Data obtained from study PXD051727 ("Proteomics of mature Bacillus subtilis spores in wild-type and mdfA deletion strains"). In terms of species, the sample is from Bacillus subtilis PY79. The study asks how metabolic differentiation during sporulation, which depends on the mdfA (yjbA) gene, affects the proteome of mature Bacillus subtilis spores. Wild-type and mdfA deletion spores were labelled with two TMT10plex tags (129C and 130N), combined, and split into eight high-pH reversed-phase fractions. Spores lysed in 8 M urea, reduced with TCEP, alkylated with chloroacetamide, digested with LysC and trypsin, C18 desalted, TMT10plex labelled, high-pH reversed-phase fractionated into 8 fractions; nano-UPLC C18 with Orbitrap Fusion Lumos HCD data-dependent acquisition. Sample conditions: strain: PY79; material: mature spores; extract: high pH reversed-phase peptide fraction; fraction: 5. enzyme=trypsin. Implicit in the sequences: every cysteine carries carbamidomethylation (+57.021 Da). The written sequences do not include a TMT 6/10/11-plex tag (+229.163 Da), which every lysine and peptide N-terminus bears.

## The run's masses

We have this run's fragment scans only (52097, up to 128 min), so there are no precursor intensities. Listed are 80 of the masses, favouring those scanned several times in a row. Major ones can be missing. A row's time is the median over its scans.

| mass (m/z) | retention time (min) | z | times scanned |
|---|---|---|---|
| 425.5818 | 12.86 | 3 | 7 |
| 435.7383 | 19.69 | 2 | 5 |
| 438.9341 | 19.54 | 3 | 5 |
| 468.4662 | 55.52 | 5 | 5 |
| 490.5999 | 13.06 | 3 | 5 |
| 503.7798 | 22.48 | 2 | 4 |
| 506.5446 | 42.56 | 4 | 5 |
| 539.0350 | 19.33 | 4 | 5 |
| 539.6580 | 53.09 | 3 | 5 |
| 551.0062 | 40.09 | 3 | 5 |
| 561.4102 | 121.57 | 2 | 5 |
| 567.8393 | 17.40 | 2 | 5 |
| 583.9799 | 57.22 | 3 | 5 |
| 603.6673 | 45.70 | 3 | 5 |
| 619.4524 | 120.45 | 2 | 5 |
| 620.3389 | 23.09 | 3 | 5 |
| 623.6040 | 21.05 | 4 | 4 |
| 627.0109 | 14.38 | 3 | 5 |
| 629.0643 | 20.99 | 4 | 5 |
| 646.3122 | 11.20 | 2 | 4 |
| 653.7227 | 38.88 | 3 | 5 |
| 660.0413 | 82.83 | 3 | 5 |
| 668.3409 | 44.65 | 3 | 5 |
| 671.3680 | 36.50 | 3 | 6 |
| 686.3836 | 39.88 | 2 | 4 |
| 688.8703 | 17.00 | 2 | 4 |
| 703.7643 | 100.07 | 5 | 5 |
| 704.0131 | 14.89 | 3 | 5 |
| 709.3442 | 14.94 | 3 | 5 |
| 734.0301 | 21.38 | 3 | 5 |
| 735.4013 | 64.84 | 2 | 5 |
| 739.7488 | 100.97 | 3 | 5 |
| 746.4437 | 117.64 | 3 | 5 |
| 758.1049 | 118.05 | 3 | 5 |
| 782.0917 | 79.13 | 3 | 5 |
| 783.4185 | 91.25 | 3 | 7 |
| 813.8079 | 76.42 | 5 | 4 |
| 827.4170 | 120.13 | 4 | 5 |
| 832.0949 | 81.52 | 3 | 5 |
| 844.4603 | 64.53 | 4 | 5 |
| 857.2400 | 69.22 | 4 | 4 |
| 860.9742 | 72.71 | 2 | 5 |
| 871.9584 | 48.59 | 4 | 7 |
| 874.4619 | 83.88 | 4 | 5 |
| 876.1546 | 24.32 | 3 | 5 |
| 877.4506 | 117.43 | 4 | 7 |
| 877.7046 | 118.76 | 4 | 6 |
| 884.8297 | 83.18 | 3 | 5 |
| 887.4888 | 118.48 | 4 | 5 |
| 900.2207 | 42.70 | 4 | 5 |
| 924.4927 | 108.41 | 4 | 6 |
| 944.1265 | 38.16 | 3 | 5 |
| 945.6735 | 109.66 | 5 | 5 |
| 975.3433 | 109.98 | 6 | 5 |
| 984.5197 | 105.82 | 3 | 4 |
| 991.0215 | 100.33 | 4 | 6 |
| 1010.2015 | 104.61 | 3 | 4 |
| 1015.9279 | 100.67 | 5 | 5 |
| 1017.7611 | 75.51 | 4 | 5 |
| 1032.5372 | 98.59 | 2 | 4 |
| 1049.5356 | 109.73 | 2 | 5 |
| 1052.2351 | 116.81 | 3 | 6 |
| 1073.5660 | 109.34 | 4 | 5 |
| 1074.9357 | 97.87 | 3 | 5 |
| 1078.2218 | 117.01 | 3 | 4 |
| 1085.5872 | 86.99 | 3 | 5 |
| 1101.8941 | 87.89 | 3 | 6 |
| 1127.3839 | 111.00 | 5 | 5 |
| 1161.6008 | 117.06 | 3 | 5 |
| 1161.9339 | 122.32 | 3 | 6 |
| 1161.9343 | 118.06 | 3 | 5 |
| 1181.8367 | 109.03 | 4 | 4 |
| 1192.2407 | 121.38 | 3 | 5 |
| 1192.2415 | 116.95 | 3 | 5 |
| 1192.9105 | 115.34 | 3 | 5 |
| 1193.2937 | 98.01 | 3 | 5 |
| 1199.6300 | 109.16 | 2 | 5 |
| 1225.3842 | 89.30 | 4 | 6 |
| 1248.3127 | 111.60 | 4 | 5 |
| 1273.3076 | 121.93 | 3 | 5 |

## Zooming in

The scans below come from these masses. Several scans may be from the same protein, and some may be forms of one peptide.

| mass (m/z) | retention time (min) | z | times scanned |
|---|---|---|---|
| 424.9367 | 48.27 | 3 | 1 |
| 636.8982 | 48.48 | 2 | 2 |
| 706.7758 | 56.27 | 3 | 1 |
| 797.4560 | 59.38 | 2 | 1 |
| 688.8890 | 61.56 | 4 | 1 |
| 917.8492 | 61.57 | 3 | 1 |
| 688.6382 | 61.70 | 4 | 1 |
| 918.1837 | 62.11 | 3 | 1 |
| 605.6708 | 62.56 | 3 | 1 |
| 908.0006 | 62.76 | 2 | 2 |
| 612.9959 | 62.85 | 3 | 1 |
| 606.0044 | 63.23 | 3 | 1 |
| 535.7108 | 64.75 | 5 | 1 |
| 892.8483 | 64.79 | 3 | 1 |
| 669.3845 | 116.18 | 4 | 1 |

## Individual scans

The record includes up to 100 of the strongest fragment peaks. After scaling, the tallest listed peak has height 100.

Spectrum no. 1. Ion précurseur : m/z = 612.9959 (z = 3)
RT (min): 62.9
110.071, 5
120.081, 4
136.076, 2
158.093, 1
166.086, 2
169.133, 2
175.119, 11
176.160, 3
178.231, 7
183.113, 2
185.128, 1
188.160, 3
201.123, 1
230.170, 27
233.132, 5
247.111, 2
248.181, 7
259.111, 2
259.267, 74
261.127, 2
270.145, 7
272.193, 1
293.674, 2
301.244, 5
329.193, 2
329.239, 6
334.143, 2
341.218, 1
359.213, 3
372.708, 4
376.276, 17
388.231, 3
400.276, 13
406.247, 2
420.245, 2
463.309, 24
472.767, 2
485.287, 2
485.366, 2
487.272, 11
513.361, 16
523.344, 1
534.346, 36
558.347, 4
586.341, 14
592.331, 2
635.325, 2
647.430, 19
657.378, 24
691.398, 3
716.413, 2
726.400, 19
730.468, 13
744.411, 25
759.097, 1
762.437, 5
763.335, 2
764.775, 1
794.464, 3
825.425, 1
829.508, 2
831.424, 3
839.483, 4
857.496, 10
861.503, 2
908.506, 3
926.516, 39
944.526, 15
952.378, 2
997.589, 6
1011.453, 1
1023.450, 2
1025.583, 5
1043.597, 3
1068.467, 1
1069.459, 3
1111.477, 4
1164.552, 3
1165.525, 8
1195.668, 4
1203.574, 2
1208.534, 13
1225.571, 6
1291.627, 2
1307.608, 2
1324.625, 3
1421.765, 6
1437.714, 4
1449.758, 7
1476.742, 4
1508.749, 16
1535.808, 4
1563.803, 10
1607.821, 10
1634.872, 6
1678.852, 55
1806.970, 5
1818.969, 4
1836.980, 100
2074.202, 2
Assignments: 175.119 y(1) +R | 388.231 y(3) +NV | 1324.625 y(13) | 1437.714 y(14) +I | 1508.749 y(15) +A | 329.239 b(1) +V | 400.276 b(2) +A | 513.361 b(3) +I | 1449.758 b(13) | 1563.803 b(14) +N | 158.093 y(1)-NH3 | 261.127 y(4)-H2O++ | 763.335 y(7)-NH3 | 1111.477 y(11)-NH3 | 1208.534 y(12)-NH3 | 1307.608 y(13)-NH3 | 301.244 a(1) | 485.366 a(3) | 1421.765 a(13) | 1535.808 a(14) | 1836.980 p | 120.081 imm F | 230.170 cleaved tag
Proposed peptide: VAIVPGSGFGSPENVR + a sodium ion in place of a proton (+21.982 Da) (site open) [40%]
Protein: Aspartate aminotransferase (aspB, P53001), if the peptide is right

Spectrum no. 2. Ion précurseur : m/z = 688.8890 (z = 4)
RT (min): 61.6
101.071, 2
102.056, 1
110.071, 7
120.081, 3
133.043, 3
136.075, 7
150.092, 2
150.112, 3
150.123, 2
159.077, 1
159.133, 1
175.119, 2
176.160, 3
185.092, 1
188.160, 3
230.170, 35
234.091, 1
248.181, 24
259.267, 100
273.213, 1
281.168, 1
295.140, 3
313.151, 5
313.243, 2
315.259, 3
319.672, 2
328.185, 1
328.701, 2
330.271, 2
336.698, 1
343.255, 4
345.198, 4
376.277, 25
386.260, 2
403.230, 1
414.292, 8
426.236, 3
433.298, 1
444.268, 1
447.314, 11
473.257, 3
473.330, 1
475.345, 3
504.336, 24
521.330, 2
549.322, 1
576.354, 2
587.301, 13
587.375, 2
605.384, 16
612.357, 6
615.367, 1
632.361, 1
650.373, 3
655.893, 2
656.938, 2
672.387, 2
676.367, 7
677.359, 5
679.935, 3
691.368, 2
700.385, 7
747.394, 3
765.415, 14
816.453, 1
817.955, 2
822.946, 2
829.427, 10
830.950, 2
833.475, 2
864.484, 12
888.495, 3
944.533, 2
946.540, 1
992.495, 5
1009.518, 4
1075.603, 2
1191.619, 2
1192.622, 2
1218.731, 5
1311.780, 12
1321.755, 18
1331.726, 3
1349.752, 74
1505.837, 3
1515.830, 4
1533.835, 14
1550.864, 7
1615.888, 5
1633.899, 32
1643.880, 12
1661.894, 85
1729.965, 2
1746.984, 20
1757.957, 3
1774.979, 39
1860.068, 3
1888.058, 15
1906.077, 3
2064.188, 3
Assignments: 376.277 y(1) +K | 447.314 y(2) +A | 504.336 y(3) +G | 605.384 y(4) +T | 765.415 y(5) +C | 864.484 y(6) +V | 345.198 b(1) +D | 473.257 b(2) +Q | 587.301 b(3) +N | 700.385 b(4) +I | 829.427 b(5) +E | 992.495 b(6) +Y | 1349.752 b(7) +K | 1533.835 b(9) +PS | 1661.894 b(10) +Q | 1774.979 b(11) +I | 1888.058 b(12) +I | 944.533 b(12)++ | 587.375 y(4)-H2O | 1906.077 y(13)-NH3 | 1515.830 b(9)-H2O | 1643.880 b(10)-H2O | 822.946 b(10)-NH3++ | 1757.957 b(11)-NH3 | 672.387 a(4) | 1321.755 a(7) | 1505.837 a(9) | 1633.899 a(10) | 1746.984 a(11) | 1860.068 a(12) | 159.077 int TG | 185.092 int PS | 295.140 int PSQ-H2O | 313.151 int PSQ | 426.236 int PSQI | 521.330 int YK | 632.361 int EYK-H2O | 650.373 int EYK | 101.071 imm Q | 102.056 imm E | 133.043 imm C(cam) | 136.075 imm Y | 230.170 cleaved tag
Proposed peptide: DQNIEYKPSQIIVCTGAK picked at isotope +1 [99%]
Protein: Aspartate aminotransferase (aspB, P53001)

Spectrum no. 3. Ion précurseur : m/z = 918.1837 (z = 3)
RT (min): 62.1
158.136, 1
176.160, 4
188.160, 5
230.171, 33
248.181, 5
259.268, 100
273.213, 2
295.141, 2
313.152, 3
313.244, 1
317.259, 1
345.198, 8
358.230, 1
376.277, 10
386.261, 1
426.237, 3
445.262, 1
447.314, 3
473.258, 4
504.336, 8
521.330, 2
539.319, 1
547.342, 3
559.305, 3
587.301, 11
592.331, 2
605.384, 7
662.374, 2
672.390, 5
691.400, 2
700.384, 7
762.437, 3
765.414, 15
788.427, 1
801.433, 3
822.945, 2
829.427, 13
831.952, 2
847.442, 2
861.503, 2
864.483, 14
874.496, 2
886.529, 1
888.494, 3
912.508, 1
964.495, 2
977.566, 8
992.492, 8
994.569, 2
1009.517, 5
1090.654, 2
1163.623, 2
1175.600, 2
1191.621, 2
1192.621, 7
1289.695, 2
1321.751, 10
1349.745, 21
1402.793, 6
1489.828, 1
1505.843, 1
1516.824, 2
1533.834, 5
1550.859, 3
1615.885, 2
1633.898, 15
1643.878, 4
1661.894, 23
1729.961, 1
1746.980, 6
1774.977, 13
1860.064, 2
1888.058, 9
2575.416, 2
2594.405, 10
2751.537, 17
Assignments: 376.277 y(1) +K | 447.314 y(2) +A | 504.336 y(3) +G | 605.384 y(4) +T | 765.414 y(5) +C | 864.483 y(6) +V | 977.566 y(7) +I | 1090.654 y(8) +I | 1402.793 y(11) +PSQ | 345.198 b(1) +D | 473.258 b(2) +Q | 587.301 b(3) +N | 700.384 b(4) +I | 829.427 b(5) +E | 992.492 b(6) +Y | 1349.745 b(7) +K | 1533.834 b(9) +PS | 1661.894 b(10) +Q | 1774.977 b(11) +I | 1888.058 b(12) +I | 1643.878 b(10)-H2O | 822.945 b(10)-NH3++ | 445.262 a(2) | 559.305 a(3) | 672.390 a(4) | 801.433 a(5) | 964.495 a(6) | 1321.751 a(7) | 1505.843 a(9) | 1633.898 a(10) | 1746.980 a(11) | 1860.064 a(12) | 2751.537 p | 295.141 int PSQ-H2O | 313.152 int PSQ | 426.237 int PSQI | 521.330 int YK | 539.319 int PSQII | 230.171 cleaved tag
Proposed peptide: DQNIEYKPSQIIVCTGAK picked at isotope +1 [99%]
Protein: Aspartate aminotransferase (aspB, P53001)

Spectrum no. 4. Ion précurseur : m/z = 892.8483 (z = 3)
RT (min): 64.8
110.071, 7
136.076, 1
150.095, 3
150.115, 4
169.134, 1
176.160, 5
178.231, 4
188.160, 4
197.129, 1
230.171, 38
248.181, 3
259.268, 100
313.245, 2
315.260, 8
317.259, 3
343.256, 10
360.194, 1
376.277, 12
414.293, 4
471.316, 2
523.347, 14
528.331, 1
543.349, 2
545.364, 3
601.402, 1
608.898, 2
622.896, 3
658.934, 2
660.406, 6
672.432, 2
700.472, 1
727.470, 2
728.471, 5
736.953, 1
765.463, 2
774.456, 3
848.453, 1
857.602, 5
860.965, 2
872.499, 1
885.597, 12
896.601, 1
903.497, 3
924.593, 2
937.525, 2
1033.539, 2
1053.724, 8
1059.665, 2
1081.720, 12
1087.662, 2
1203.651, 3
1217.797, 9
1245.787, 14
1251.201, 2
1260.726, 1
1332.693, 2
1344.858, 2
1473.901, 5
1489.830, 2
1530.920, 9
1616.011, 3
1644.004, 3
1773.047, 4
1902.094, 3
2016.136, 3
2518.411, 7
Assignments: 376.277 y(1) +K | 523.347 y(2) +F | 660.406 y(3) +H | 774.456 y(4) +N | 903.497 y(5) +E | 343.256 b(1) +L | 414.293 b(2) +A | 471.316 b(3) +G | 528.331 b(4) +G | 885.597 b(5) +K | 1081.720 b(7) +PV | 622.896 b(8)++ +Y | 672.432 b(9)++ +V | 736.953 b(10)++ +E | 765.463 b(11)++ +G | 315.260 a(1) | 857.602 a(5) | 1053.724 a(7) | 360.194 int PVY | 543.349 int AGGK | 110.071 imm H | 136.076 imm Y | 230.171 cleaved tag
Proposed peptide: LAGGKPVYVEGLEENHFK picked at isotope +2 [99%]
Protein: Aspartate aminotransferase (aspB, P53001)

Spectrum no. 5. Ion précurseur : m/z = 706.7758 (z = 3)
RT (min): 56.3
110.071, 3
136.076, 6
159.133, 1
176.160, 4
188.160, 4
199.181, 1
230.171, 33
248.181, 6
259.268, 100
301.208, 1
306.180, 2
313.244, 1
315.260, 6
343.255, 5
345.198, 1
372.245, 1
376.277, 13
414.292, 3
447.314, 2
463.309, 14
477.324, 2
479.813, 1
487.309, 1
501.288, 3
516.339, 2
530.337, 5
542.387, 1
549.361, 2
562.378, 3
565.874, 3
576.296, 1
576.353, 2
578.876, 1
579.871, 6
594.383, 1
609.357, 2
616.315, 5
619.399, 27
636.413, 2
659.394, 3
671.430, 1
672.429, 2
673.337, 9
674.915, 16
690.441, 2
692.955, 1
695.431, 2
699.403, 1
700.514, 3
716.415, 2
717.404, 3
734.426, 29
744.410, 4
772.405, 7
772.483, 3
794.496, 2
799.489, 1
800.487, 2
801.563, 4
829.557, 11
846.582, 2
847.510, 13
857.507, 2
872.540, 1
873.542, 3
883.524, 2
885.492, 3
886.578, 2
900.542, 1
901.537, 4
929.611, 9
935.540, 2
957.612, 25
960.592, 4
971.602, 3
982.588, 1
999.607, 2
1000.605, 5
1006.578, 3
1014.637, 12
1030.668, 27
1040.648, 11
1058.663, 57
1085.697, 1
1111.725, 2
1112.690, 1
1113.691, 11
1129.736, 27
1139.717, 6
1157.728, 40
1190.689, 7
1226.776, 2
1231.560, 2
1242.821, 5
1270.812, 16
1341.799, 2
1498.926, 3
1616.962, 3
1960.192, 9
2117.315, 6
Assignments: 376.277 y(1) +K | 463.309 y(2) +S | 562.378 y(3) +V | 619.399 y(4) +G | 734.426 y(5) +N(deam) | 847.510 y(6) +I | 960.592 y(7) +I | 530.337 y(8)++ +V | 343.255 b(1) +L | 700.514 b(2) +K | 829.557 b(3) +E | 957.612 b(4) +Q | 1058.663 b(5) +T | 1157.728 b(6) +V | 1270.812 b(7) +I | 1498.926 b(9) +IN(deam) | 716.415 y(5)-H2O | 717.404 y(5)-NH3 | 1040.648 b(5)-H2O | 1139.717 b(6)-H2O | 315.260 a(1) | 801.563 a(3) | 1030.668 a(5) | 1129.736 a(6) | 1242.821 a(7) | 2117.315 p | 487.309 int KE | 230.171 cleaved tag
Proposed peptide: LKEQTVIIN(deam)GVSK picked at isotope +1 [90%]
Protein: Aspartate aminotransferase (aspB, P53001)

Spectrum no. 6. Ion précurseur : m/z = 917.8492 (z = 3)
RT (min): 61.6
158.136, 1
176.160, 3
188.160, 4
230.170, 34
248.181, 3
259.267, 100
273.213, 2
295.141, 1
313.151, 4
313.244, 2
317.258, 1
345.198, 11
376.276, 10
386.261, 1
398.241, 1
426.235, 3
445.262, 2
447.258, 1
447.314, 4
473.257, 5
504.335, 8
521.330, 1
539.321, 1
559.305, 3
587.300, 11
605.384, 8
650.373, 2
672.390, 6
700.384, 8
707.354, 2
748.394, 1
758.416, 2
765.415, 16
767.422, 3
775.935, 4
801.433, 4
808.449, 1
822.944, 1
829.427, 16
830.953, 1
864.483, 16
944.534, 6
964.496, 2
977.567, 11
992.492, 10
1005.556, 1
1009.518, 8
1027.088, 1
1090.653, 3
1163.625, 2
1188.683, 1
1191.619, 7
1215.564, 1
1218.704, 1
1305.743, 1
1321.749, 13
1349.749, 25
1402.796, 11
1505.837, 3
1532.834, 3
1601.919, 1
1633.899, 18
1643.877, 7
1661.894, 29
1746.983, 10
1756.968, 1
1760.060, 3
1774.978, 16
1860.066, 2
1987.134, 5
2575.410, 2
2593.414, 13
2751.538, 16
Assignments: 376.276 y(1) +K | 447.314 y(2) +A | 504.335 y(3) +G | 605.384 y(4) +T | 765.415 y(5) +C | 864.483 y(6) +V | 977.567 y(7) +I | 1090.653 y(8) +I | 1218.704 y(9) +Q | 1305.743 y(10) +S | 1402.796 y(11) +P | 1760.060 y(12) +K | 345.198 b(1) +D | 473.257 b(2) +Q | 587.300 b(3) +N | 700.384 b(4) +I | 829.427 b(5) +E | 992.492 b(6) +Y | 1349.749 b(7) +K | 767.422 b(9)++ +PS | 1661.894 b(10) +Q | 1774.978 b(11) +I | 944.534 b(12)++ +I | 1987.134 b(13) +V | 748.394 y(5)-NH3 | 758.416 b(9)-H2O++ | 1643.877 b(10)-H2O | 822.944 b(10)-NH3++ | 1756.968 b(11)-H2O | 445.262 a(2) | 559.305 a(3) | 672.390 a(4) | 801.433 a(5) | 964.496 a(6) | 1321.749 a(7) | 1633.899 a(10) | 1746.983 a(11) | 2751.538 p | 295.141 int PSQ-H2O | 313.151 int PSQ | 426.235 int PSQI | 521.330 int YK | 539.321 int PSQII | 650.373 int EYK | 230.170 cleaved tag
Proposed peptide: DQNIEYKPSQIIVCTGAK [99%]
Protein: Aspartate aminotransferase (aspB, P53001)

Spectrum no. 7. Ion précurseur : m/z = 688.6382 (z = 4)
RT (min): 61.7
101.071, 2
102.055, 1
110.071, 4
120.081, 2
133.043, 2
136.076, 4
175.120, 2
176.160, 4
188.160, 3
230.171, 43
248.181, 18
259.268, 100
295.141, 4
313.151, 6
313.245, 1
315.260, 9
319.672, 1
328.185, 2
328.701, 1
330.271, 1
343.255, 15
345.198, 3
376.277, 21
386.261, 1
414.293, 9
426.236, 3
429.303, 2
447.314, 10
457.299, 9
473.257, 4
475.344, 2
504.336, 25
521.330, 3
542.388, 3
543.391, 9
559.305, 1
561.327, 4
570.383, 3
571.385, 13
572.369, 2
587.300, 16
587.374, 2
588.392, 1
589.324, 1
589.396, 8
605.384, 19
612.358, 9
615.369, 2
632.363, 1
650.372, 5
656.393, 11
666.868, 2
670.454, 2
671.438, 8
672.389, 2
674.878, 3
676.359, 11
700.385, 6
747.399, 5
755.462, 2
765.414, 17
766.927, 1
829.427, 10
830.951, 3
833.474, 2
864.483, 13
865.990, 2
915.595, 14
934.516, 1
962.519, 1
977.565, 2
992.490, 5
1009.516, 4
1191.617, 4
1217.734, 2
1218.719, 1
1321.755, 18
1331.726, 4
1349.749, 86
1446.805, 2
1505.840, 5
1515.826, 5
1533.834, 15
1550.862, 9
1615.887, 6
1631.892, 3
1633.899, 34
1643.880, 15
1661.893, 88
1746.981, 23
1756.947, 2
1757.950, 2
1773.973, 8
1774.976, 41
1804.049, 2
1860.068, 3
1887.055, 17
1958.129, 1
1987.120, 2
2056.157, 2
The same neutral mass as scan 6, at another charge and at about the same time. The peaks in common include scan 6's y(1), y(2), y(3), y(4), y(5), y(6), y(7) and y(9).
Assignments: 376.277 y(1) +K | 447.314 y(2) +A | 504.336 y(3) +G | 605.384 y(4) +T | 765.414 y(5) +C | 864.483 y(6) +V | 977.565 y(7) +I | 1218.719 y(9) +QI | 345.198 b(1) +D | 473.257 b(2) +Q | 587.300 b(3) +N | 700.385 b(4) +I | 829.427 b(5) +E | 992.490 b(6) +Y | 1349.749 b(7) +K | 1446.805 b(8) +P | 1533.834 b(9) +S | 1661.893 b(10) +Q | 1774.976 b(11) +I | 1987.120 b(13) +IV | 429.303 y(2)-H2O | 587.374 y(4)-H2O | 747.399 y(5)-H2O | 666.868 b(7)-NH3++ | 1515.826 b(9)-H2O | 1643.880 b(10)-H2O | 1757.950 b(11)-NH3 | 559.305 a(3) | 672.389 a(4) | 1321.755 a(7) | 1505.840 a(9) | 1633.899 a(10) | 1746.981 a(11) | 295.141 int PSQ-H2O | 313.151 int PSQ | 426.236 int PSQI | 521.330 int YK | 632.363 int EYK-H2O | 650.372 int EYK | 101.071 imm Q | 102.055 imm E | 133.043 imm C(cam) | 136.076 imm Y | 230.171 cleaved tag
Proposed peptide: DQNIEYKPSQIIVCTGAK [99%]
Protein: Aspartate aminotransferase (aspB, P53001)

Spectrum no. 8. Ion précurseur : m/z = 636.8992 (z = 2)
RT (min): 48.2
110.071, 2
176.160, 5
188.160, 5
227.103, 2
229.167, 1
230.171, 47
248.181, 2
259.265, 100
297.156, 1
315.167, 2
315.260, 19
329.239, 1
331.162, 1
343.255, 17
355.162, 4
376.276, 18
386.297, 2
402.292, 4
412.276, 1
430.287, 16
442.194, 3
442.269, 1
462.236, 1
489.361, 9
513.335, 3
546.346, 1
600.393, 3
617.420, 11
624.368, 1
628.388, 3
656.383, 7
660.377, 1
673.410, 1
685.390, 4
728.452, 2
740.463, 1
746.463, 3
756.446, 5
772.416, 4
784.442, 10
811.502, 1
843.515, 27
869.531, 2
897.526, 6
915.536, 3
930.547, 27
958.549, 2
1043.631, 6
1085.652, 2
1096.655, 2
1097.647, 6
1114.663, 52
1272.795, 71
Assignments: 376.276 y(1) +K | 489.361 y(2) +L | 617.420 y(3) +Q | 746.463 y(4) +E | 843.515 y(5) +P | 930.547 y(6) +S | 343.255 b(1) +I | 430.287 b(2) +S | 656.383 b(4) +PE | 784.442 b(5) +Q | 897.526 b(6) +L | 600.393 y(3)-NH3 | 728.452 y(4)-H2O | 412.276 b(2)-H2O | 315.260 a(1) | 402.292 a(2) | 756.446 a(5) | 869.531 a(6) | 628.388 p-NH3++ | 1272.795 p | 355.162 int PEQ | 442.194 int SPEQ | 230.171 cleaved tag
Proposed peptide: ISPEQLK [95%]
Protein: Aspartate aminotransferase (aspB, P53001)

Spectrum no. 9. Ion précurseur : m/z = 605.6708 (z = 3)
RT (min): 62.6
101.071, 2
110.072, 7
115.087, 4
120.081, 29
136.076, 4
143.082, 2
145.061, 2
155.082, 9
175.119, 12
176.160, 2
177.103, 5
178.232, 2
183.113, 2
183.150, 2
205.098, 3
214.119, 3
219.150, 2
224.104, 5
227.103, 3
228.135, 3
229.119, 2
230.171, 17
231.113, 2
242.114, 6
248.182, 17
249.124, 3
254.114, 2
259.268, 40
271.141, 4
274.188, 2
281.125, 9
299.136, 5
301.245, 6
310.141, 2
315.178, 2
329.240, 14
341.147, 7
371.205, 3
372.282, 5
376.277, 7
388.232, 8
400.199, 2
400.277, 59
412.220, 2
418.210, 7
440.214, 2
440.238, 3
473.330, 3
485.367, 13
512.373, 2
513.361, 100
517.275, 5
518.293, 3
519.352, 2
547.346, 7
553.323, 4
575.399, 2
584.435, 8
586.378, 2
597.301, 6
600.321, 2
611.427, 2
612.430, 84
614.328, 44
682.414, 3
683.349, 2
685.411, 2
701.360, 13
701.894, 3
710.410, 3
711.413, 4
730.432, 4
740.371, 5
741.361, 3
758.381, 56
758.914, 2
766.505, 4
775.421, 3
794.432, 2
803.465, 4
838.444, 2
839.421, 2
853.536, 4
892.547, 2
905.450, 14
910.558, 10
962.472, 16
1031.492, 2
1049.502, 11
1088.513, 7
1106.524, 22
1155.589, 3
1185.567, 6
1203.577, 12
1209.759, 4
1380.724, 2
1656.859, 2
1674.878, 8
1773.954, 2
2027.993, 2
Assignments: 175.119 y(1) +R | 274.188 y(2) +V | 388.232 y(3) +N | 517.275 y(4) +E | 614.328 y(5) +P | 701.360 y(6) +S | 758.381 y(7) +G | 905.450 y(8) +F | 962.472 y(9) +G | 1049.502 y(10) +S | 1106.524 y(11) +G | 1203.577 y(12) +P | 329.240 b(1) +V | 400.277 b(2) +A | 513.361 b(3) +I | 612.430 b(4) +V | 766.505 b(6) +PG | 853.536 b(7) +S | 910.558 b(8) +G | 371.205 y(3)-NH3 | 597.301 y(5)-NH3 | 683.349 y(6)-H2O | 740.371 y(7)-H2O | 741.361 y(7)-NH3 | 1031.492 y(10)-H2O | 1088.513 y(11)-H2O | 1185.567 y(12)-H2O | 892.547 b(8)-H2O | 301.245 a(1) | 372.282 a(2) | 485.367 a(3) | 584.435 a(4) | 145.061 int GS | 155.082 int PG | 177.103 int GF-CO | 205.098 int GF | 214.119 int NV | 224.104 int PGS-H2O | 227.103 int PE | 242.114 int PGS | 299.136 int PGSG | 341.147 int PEN | 440.214 int PENV | 120.081 imm F | 230.171 cleaved tag
Proposed peptide: VAIVPGSGFGSPENVR [99%]
Protein: Aspartate aminotransferase (aspB, P53001)

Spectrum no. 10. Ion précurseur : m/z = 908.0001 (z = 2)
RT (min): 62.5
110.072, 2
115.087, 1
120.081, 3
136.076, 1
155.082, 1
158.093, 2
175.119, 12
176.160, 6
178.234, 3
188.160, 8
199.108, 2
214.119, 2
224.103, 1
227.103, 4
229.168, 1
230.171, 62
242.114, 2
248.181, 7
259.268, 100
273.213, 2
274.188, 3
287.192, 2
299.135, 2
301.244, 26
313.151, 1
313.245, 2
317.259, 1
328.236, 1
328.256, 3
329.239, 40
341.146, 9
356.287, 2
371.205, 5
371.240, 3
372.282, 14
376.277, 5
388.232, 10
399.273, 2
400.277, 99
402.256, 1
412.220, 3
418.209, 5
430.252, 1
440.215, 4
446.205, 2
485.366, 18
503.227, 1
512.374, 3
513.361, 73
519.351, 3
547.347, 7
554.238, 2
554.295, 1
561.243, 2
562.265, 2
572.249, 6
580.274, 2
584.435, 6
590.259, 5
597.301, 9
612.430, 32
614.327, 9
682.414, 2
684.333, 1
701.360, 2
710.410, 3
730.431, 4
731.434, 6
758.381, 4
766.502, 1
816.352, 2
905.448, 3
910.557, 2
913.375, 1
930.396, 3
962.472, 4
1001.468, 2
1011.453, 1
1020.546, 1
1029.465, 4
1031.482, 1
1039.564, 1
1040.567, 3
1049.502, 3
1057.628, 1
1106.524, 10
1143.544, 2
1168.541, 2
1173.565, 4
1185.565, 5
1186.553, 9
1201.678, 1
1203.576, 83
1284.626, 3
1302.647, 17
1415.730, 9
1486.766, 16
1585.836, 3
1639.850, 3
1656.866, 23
The same neutral mass as scan 9, in a different charge state and at about the same time. Recurring here: scan 9's y(5), y(6), y(7), y(8), y(9), y(10), y(11) and y(12).
Assignments: 175.119 y(1) +R | 274.188 y(2) +V | 388.232 y(3) +N | 614.327 y(5) +PE | 701.360 y(6) +S | 758.381 y(7) +G | 905.448 y(8) +F | 962.472 y(9) +G | 1049.502 y(10) +S | 1106.524 y(11) +G | 1203.576 y(12) +P | 1302.647 y(13) +V | 1415.730 y(14) +I | 1486.766 y(15) +A | 329.239 b(1) +V | 400.277 b(2) +A | 513.361 b(3) +I | 612.430 b(4) +V | 766.502 b(6) +PG | 910.557 b(8) +SG | 1057.628 b(9) +F | 1201.678 b(11) +GS | 158.093 y(1)-NH3 | 371.205 y(3)-NH3 | 597.301 y(5)-NH3 | 684.333 y(6)-NH3 | 1185.565 y(12)-H2O | 1186.553 y(12)-NH3 | 1284.626 y(13)-H2O | 301.244 a(1) | 372.282 a(2) | 485.366 a(3) | 584.435 a(4) | 155.082 int PG | 199.108 int PE-CO | 214.119 int NV | 224.103 int PGS-H2O | 227.103 int PE | 242.114 int PGS | 299.135 int PGSG | 341.146 int PEN | 440.215 int PENV | 446.205 int PGSGF | 503.227 int PGSGFG | 120.081 imm F | 230.171 cleaved tag
Proposed peptide: VAIVPGSGFGSPENVR [99%]
Protein: Aspartate aminotransferase (aspB, P53001)

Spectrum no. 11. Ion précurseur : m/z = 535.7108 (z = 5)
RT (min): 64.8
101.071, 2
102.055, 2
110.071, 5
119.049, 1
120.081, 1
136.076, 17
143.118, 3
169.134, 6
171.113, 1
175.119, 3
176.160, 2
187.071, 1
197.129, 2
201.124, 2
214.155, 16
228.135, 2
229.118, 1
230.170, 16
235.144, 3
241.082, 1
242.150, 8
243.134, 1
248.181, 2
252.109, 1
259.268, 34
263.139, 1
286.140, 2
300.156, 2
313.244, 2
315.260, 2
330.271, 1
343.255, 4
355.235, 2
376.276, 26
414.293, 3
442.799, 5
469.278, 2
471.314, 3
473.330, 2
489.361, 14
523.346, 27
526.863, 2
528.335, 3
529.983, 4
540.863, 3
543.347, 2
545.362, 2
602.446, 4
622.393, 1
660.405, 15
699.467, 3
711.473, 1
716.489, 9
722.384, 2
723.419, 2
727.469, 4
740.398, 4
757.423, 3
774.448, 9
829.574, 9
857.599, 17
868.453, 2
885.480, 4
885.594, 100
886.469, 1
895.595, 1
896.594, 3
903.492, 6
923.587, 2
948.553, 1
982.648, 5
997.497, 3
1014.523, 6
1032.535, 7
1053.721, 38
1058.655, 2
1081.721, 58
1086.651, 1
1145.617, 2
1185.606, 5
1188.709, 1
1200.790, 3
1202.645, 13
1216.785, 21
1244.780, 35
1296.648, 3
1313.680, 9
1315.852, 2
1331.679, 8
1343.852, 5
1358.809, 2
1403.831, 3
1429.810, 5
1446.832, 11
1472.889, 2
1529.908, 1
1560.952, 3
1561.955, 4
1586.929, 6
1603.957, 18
Assignments: 376.276 y(1) +K | 523.346 y(2) +F | 660.405 y(3) +H | 774.448 y(4) +N | 903.492 y(5) +E | 1032.535 y(6) +E | 1145.617 y(7) +L | 1202.645 y(8) +G | 1331.679 y(9) +E | 343.255 b(1) +L | 414.293 b(2) +A | 471.314 b(3) +G | 528.335 b(4) +G | 885.594 b(5) +K | 982.648 b(6) +P | 1081.721 b(7) +V | 1244.780 b(8) +Y | 1343.852 b(9) +V | 1472.889 b(10) +E | 1529.908 b(11) +G | 757.423 y(4)-NH3 | 885.480 y(5)-H2O | 886.469 y(5)-NH3 | 1014.523 y(6)-H2O | 1185.606 y(8)-NH3 | 1313.680 y(9)-H2O | 315.260 a(1) | 857.599 a(5) | 1053.721 a(7) | 1216.785 a(8) | 1315.852 a(9) | 143.118 int GL-CO | 169.134 int PV-CO | 171.113 int GL | 187.071 int EG | 197.129 int PV | 201.124 int VE-CO | 229.118 int VE | 235.144 int VY-CO | 243.134 int LE | 252.109 int NH | 263.139 int VY | 286.140 int VEG | 300.156 int EGL | 543.347 int AGGK | 102.055 imm E | 110.071 imm H | 120.081 imm F | 136.076 imm Y | 230.170 cleaved tag
Proposed peptide: LAGGKPVYVEGLEENHFK [99%]
Protein: Aspartate aminotransferase (aspB, P53001)

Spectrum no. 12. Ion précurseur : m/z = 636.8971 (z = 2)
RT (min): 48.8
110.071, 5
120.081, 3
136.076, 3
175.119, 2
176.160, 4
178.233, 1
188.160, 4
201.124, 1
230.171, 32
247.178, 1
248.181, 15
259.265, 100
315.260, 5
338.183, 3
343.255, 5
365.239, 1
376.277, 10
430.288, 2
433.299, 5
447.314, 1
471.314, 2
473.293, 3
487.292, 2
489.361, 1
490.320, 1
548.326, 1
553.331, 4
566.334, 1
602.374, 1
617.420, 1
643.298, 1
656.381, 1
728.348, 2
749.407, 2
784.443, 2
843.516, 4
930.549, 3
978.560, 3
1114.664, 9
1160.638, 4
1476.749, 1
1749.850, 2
The same precursor as scan 8. The peaks in common include scan 8's b(2), b(4), b(5), y(1), y(2), y(3), y(5) and y(6).
Assignments: 376.277 y(1) +K | 489.361 y(2) +L | 617.420 y(3) +Q | 843.516 y(5) +PE | 930.549 y(6) +S | 343.255 b(1) +I | 430.288 b(2) +S | 656.381 b(4) +PE | 784.443 b(5) +Q | 315.260 a(1) | 230.171 cleaved tag
Proposed peptide: ISPEQLK [85%]
Protein: Aspartate aminotransferase (aspB, P53001)

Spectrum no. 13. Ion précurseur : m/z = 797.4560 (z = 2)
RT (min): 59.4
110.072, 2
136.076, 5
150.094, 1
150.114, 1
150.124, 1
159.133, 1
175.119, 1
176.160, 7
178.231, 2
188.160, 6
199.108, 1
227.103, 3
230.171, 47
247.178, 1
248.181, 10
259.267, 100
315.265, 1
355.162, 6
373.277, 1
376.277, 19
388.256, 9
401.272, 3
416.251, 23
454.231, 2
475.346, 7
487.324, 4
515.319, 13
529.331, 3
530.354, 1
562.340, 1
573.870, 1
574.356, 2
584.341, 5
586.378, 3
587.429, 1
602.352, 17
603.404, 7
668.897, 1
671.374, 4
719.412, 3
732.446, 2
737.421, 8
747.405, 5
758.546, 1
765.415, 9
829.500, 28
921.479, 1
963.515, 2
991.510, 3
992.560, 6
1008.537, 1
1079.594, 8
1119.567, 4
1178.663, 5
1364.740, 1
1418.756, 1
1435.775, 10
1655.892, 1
Assignments: 376.277 y(1) +K | 475.346 y(2) +V | 603.404 y(3) +Q | 732.446 y(4) +E | 829.500 y(5) +P | 992.560 y(6) +Y | 1079.594 y(7) +S | 1178.663 y(8) +V | 416.251 b(1) +W | 515.319 b(2) +V | 602.352 b(3) +S | 765.415 b(4) +Y | 991.510 b(6) +PE | 1119.567 b(7) +Q | 586.378 y(3)-NH3 | 584.341 b(3)-H2O | 747.405 b(4)-H2O | 388.256 a(1) | 487.324 a(2) | 574.356 a(3) | 737.421 a(4) | 963.515 a(6) | 199.108 int PE-CO | 227.103 int PE | 355.162 int PEQ | 454.231 int PEQV | 136.076 imm Y | 230.171 cleaved tag
Proposed peptide: WVSYPEQVK [99%]
Protein: Aspartate aminotransferase (aspB, P53001)

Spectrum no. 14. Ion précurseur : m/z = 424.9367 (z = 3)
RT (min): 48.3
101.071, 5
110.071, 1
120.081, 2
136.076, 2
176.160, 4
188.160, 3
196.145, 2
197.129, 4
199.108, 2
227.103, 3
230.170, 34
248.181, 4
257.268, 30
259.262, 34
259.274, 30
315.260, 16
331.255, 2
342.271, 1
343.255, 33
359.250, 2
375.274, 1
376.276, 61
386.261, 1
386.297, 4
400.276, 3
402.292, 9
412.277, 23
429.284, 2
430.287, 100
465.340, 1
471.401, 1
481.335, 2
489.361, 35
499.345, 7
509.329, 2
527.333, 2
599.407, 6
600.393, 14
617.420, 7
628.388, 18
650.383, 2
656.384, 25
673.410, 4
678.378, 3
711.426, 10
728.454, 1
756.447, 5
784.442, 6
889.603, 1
The same neutral mass as scan 8, in a different charge state and at about the same time. Shared peaks include scan 8's b(1), b(2), b(4), b(5), y(1), y(2) and y(3).
Assignments: 376.276 y(1) +K | 489.361 y(2) +L | 617.420 y(3) +Q | 343.255 b(1) +I | 430.287 b(2) +S | 656.384 b(4) +PE | 784.442 b(5) +Q | 359.250 y(1)-NH3 | 599.407 y(3)-H2O | 600.393 y(3)-NH3 | 728.454 y(4)-H2O | 412.277 b(2)-H2O | 509.329 b(3)-H2O | 315.260 a(1) | 402.292 a(2) | 499.345 a(3) | 628.388 a(4) | 756.447 a(5) | 199.108 int PE-CO | 227.103 int PE | 101.071 imm Q | 230.170 cleaved tag
Proposed peptide: ISPEQLK [95%]
Protein: Aspartate aminotransferase (aspB, P53001)

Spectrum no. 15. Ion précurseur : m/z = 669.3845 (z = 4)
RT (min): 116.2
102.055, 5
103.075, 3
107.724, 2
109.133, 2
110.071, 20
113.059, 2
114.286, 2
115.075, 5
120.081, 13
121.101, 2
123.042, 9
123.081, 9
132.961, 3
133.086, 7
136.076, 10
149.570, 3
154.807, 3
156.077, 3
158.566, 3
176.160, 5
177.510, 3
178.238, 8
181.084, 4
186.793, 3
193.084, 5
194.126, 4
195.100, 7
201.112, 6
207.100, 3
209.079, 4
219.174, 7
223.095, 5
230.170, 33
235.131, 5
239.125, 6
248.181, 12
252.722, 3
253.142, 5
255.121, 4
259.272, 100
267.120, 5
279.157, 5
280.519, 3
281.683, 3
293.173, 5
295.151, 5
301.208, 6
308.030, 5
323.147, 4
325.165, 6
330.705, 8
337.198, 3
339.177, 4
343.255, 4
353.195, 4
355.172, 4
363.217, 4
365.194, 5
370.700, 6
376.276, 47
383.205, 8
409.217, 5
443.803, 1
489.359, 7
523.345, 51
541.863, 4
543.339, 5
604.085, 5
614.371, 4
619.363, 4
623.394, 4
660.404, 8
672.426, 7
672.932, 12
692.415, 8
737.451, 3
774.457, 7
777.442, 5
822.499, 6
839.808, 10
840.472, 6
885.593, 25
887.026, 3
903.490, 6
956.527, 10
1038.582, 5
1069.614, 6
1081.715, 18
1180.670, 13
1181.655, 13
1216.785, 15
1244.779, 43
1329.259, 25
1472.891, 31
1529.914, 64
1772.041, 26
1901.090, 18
The same neutral mass as scan 11, at another charge, but 51 min later. Recurring here: that scan's b(7), b(8), b(10), b(11), y(1), y(2), y(3) and y(5).
Assignments: 376.276 y(1) +K | 523.345 y(2) +F | 660.404 y(3) +H | 330.705 y(3)++ | 903.490 y(5) +EN | 343.255 b(1) +L | 885.593 b(5) | 1081.715 b(7) +PV | 1244.779 b(8) +Y | 672.426 b(9)++ +V | 1472.891 b(10) +E | 1529.914 b(11) +G | 1772.041 b(13) +LE | 1901.090 b(14) +E | 1216.785 a(8) | 102.055 imm E | 110.071 imm H | 120.081 imm F | 136.076 imm Y | 230.170 cleaved tag
Proposed peptide: LAGGKPVYVEGLEENHFK [99%]
Protein: Aspartate aminotransferase (aspB, P53001)

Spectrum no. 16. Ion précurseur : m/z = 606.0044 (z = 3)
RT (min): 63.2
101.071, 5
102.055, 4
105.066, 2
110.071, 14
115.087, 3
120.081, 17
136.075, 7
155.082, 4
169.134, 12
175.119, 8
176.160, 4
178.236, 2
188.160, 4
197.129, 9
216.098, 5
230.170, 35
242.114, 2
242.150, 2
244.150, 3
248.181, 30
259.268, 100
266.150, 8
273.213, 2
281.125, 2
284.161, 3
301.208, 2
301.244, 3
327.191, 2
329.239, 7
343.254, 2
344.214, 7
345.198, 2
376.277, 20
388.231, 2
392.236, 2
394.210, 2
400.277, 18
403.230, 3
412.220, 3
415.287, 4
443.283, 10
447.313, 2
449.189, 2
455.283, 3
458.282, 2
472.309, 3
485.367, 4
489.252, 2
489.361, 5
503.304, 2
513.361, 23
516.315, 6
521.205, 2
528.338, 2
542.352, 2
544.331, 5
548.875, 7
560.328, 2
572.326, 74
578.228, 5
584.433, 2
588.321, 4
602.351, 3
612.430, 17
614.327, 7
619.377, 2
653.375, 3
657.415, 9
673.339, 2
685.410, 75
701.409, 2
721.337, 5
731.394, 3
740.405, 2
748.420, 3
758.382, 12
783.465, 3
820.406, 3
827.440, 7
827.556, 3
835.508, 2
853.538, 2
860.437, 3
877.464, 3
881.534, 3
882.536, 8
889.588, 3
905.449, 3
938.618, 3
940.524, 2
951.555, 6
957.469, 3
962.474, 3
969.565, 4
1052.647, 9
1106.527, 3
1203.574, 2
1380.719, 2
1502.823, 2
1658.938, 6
Assignments: 175.119 y(1) +R | 388.231 y(3) +NV | 614.327 y(5) +PE | 758.382 y(7) +GS | 905.449 y(8) +F | 962.474 y(9) +G | 1106.527 y(11) +GS | 1203.574 y(12) +P | 329.239 b(1) +V | 400.277 b(2) +A | 513.361 b(3) +I | 612.430 b(4) +V | 853.538 b(7) +PGS | 301.244 a(1) | 485.367 a(3) | 584.433 a(4) | 102.055 imm E | 120.081 imm F | 230.170 cleaved tag
Proposed peptide: VAIVPGSGFGSPENVR picked at isotope +1 [99%]
Protein: Aspartate aminotransferase (aspB, P53001)

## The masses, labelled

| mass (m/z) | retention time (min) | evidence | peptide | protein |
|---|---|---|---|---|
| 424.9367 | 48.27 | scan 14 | ISPEQLK | aspB |
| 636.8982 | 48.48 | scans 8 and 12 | ISPEQLK | aspB |
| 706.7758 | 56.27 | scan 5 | LKEQTVIIN(deam)GVSK picked at isotope +1 | aspB |
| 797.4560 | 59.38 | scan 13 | WVSYPEQVK | aspB |
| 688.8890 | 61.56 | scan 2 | DQNIEYKPSQIIVCTGAK picked at isotope +1 | aspB |
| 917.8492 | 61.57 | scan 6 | DQNIEYKPSQIIVCTGAK | aspB |
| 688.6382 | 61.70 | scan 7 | DQNIEYKPSQIIVCTGAK | aspB |
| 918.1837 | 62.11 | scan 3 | DQNIEYKPSQIIVCTGAK picked at isotope +1 | aspB |
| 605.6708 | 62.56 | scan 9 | VAIVPGSGFGSPENVR | aspB |
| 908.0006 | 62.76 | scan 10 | VAIVPGSGFGSPENVR | aspB |
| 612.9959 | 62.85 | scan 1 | VAIVPGSGFGSPENVR plus a sodium ion in place of a proton (+21.982 Da), site not determined (only a guess) | aspB, if the peptide is right |
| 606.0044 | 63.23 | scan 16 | VAIVPGSGFGSPENVR picked at isotope +1 | aspB |
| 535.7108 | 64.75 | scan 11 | LAGGKPVYVEGLEENHFK | aspB |
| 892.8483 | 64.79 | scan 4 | LAGGKPVYVEGLEENHFK picked at isotope +2 | aspB |
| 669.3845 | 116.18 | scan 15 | LAGGKPVYVEGLEENHFK | aspB |

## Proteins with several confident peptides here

- Scans 2, 3, 4, 5, 6, 7, 8, 9, 10, 11, 12, 13, 14, 15 and 16: 6 peptides of Aspartate aminotransferase (aspB, P53001). These scans cover residues 83-100, 124-157, 225-237 and 353-368 of its 393 residues. Scan 1 may belong here too.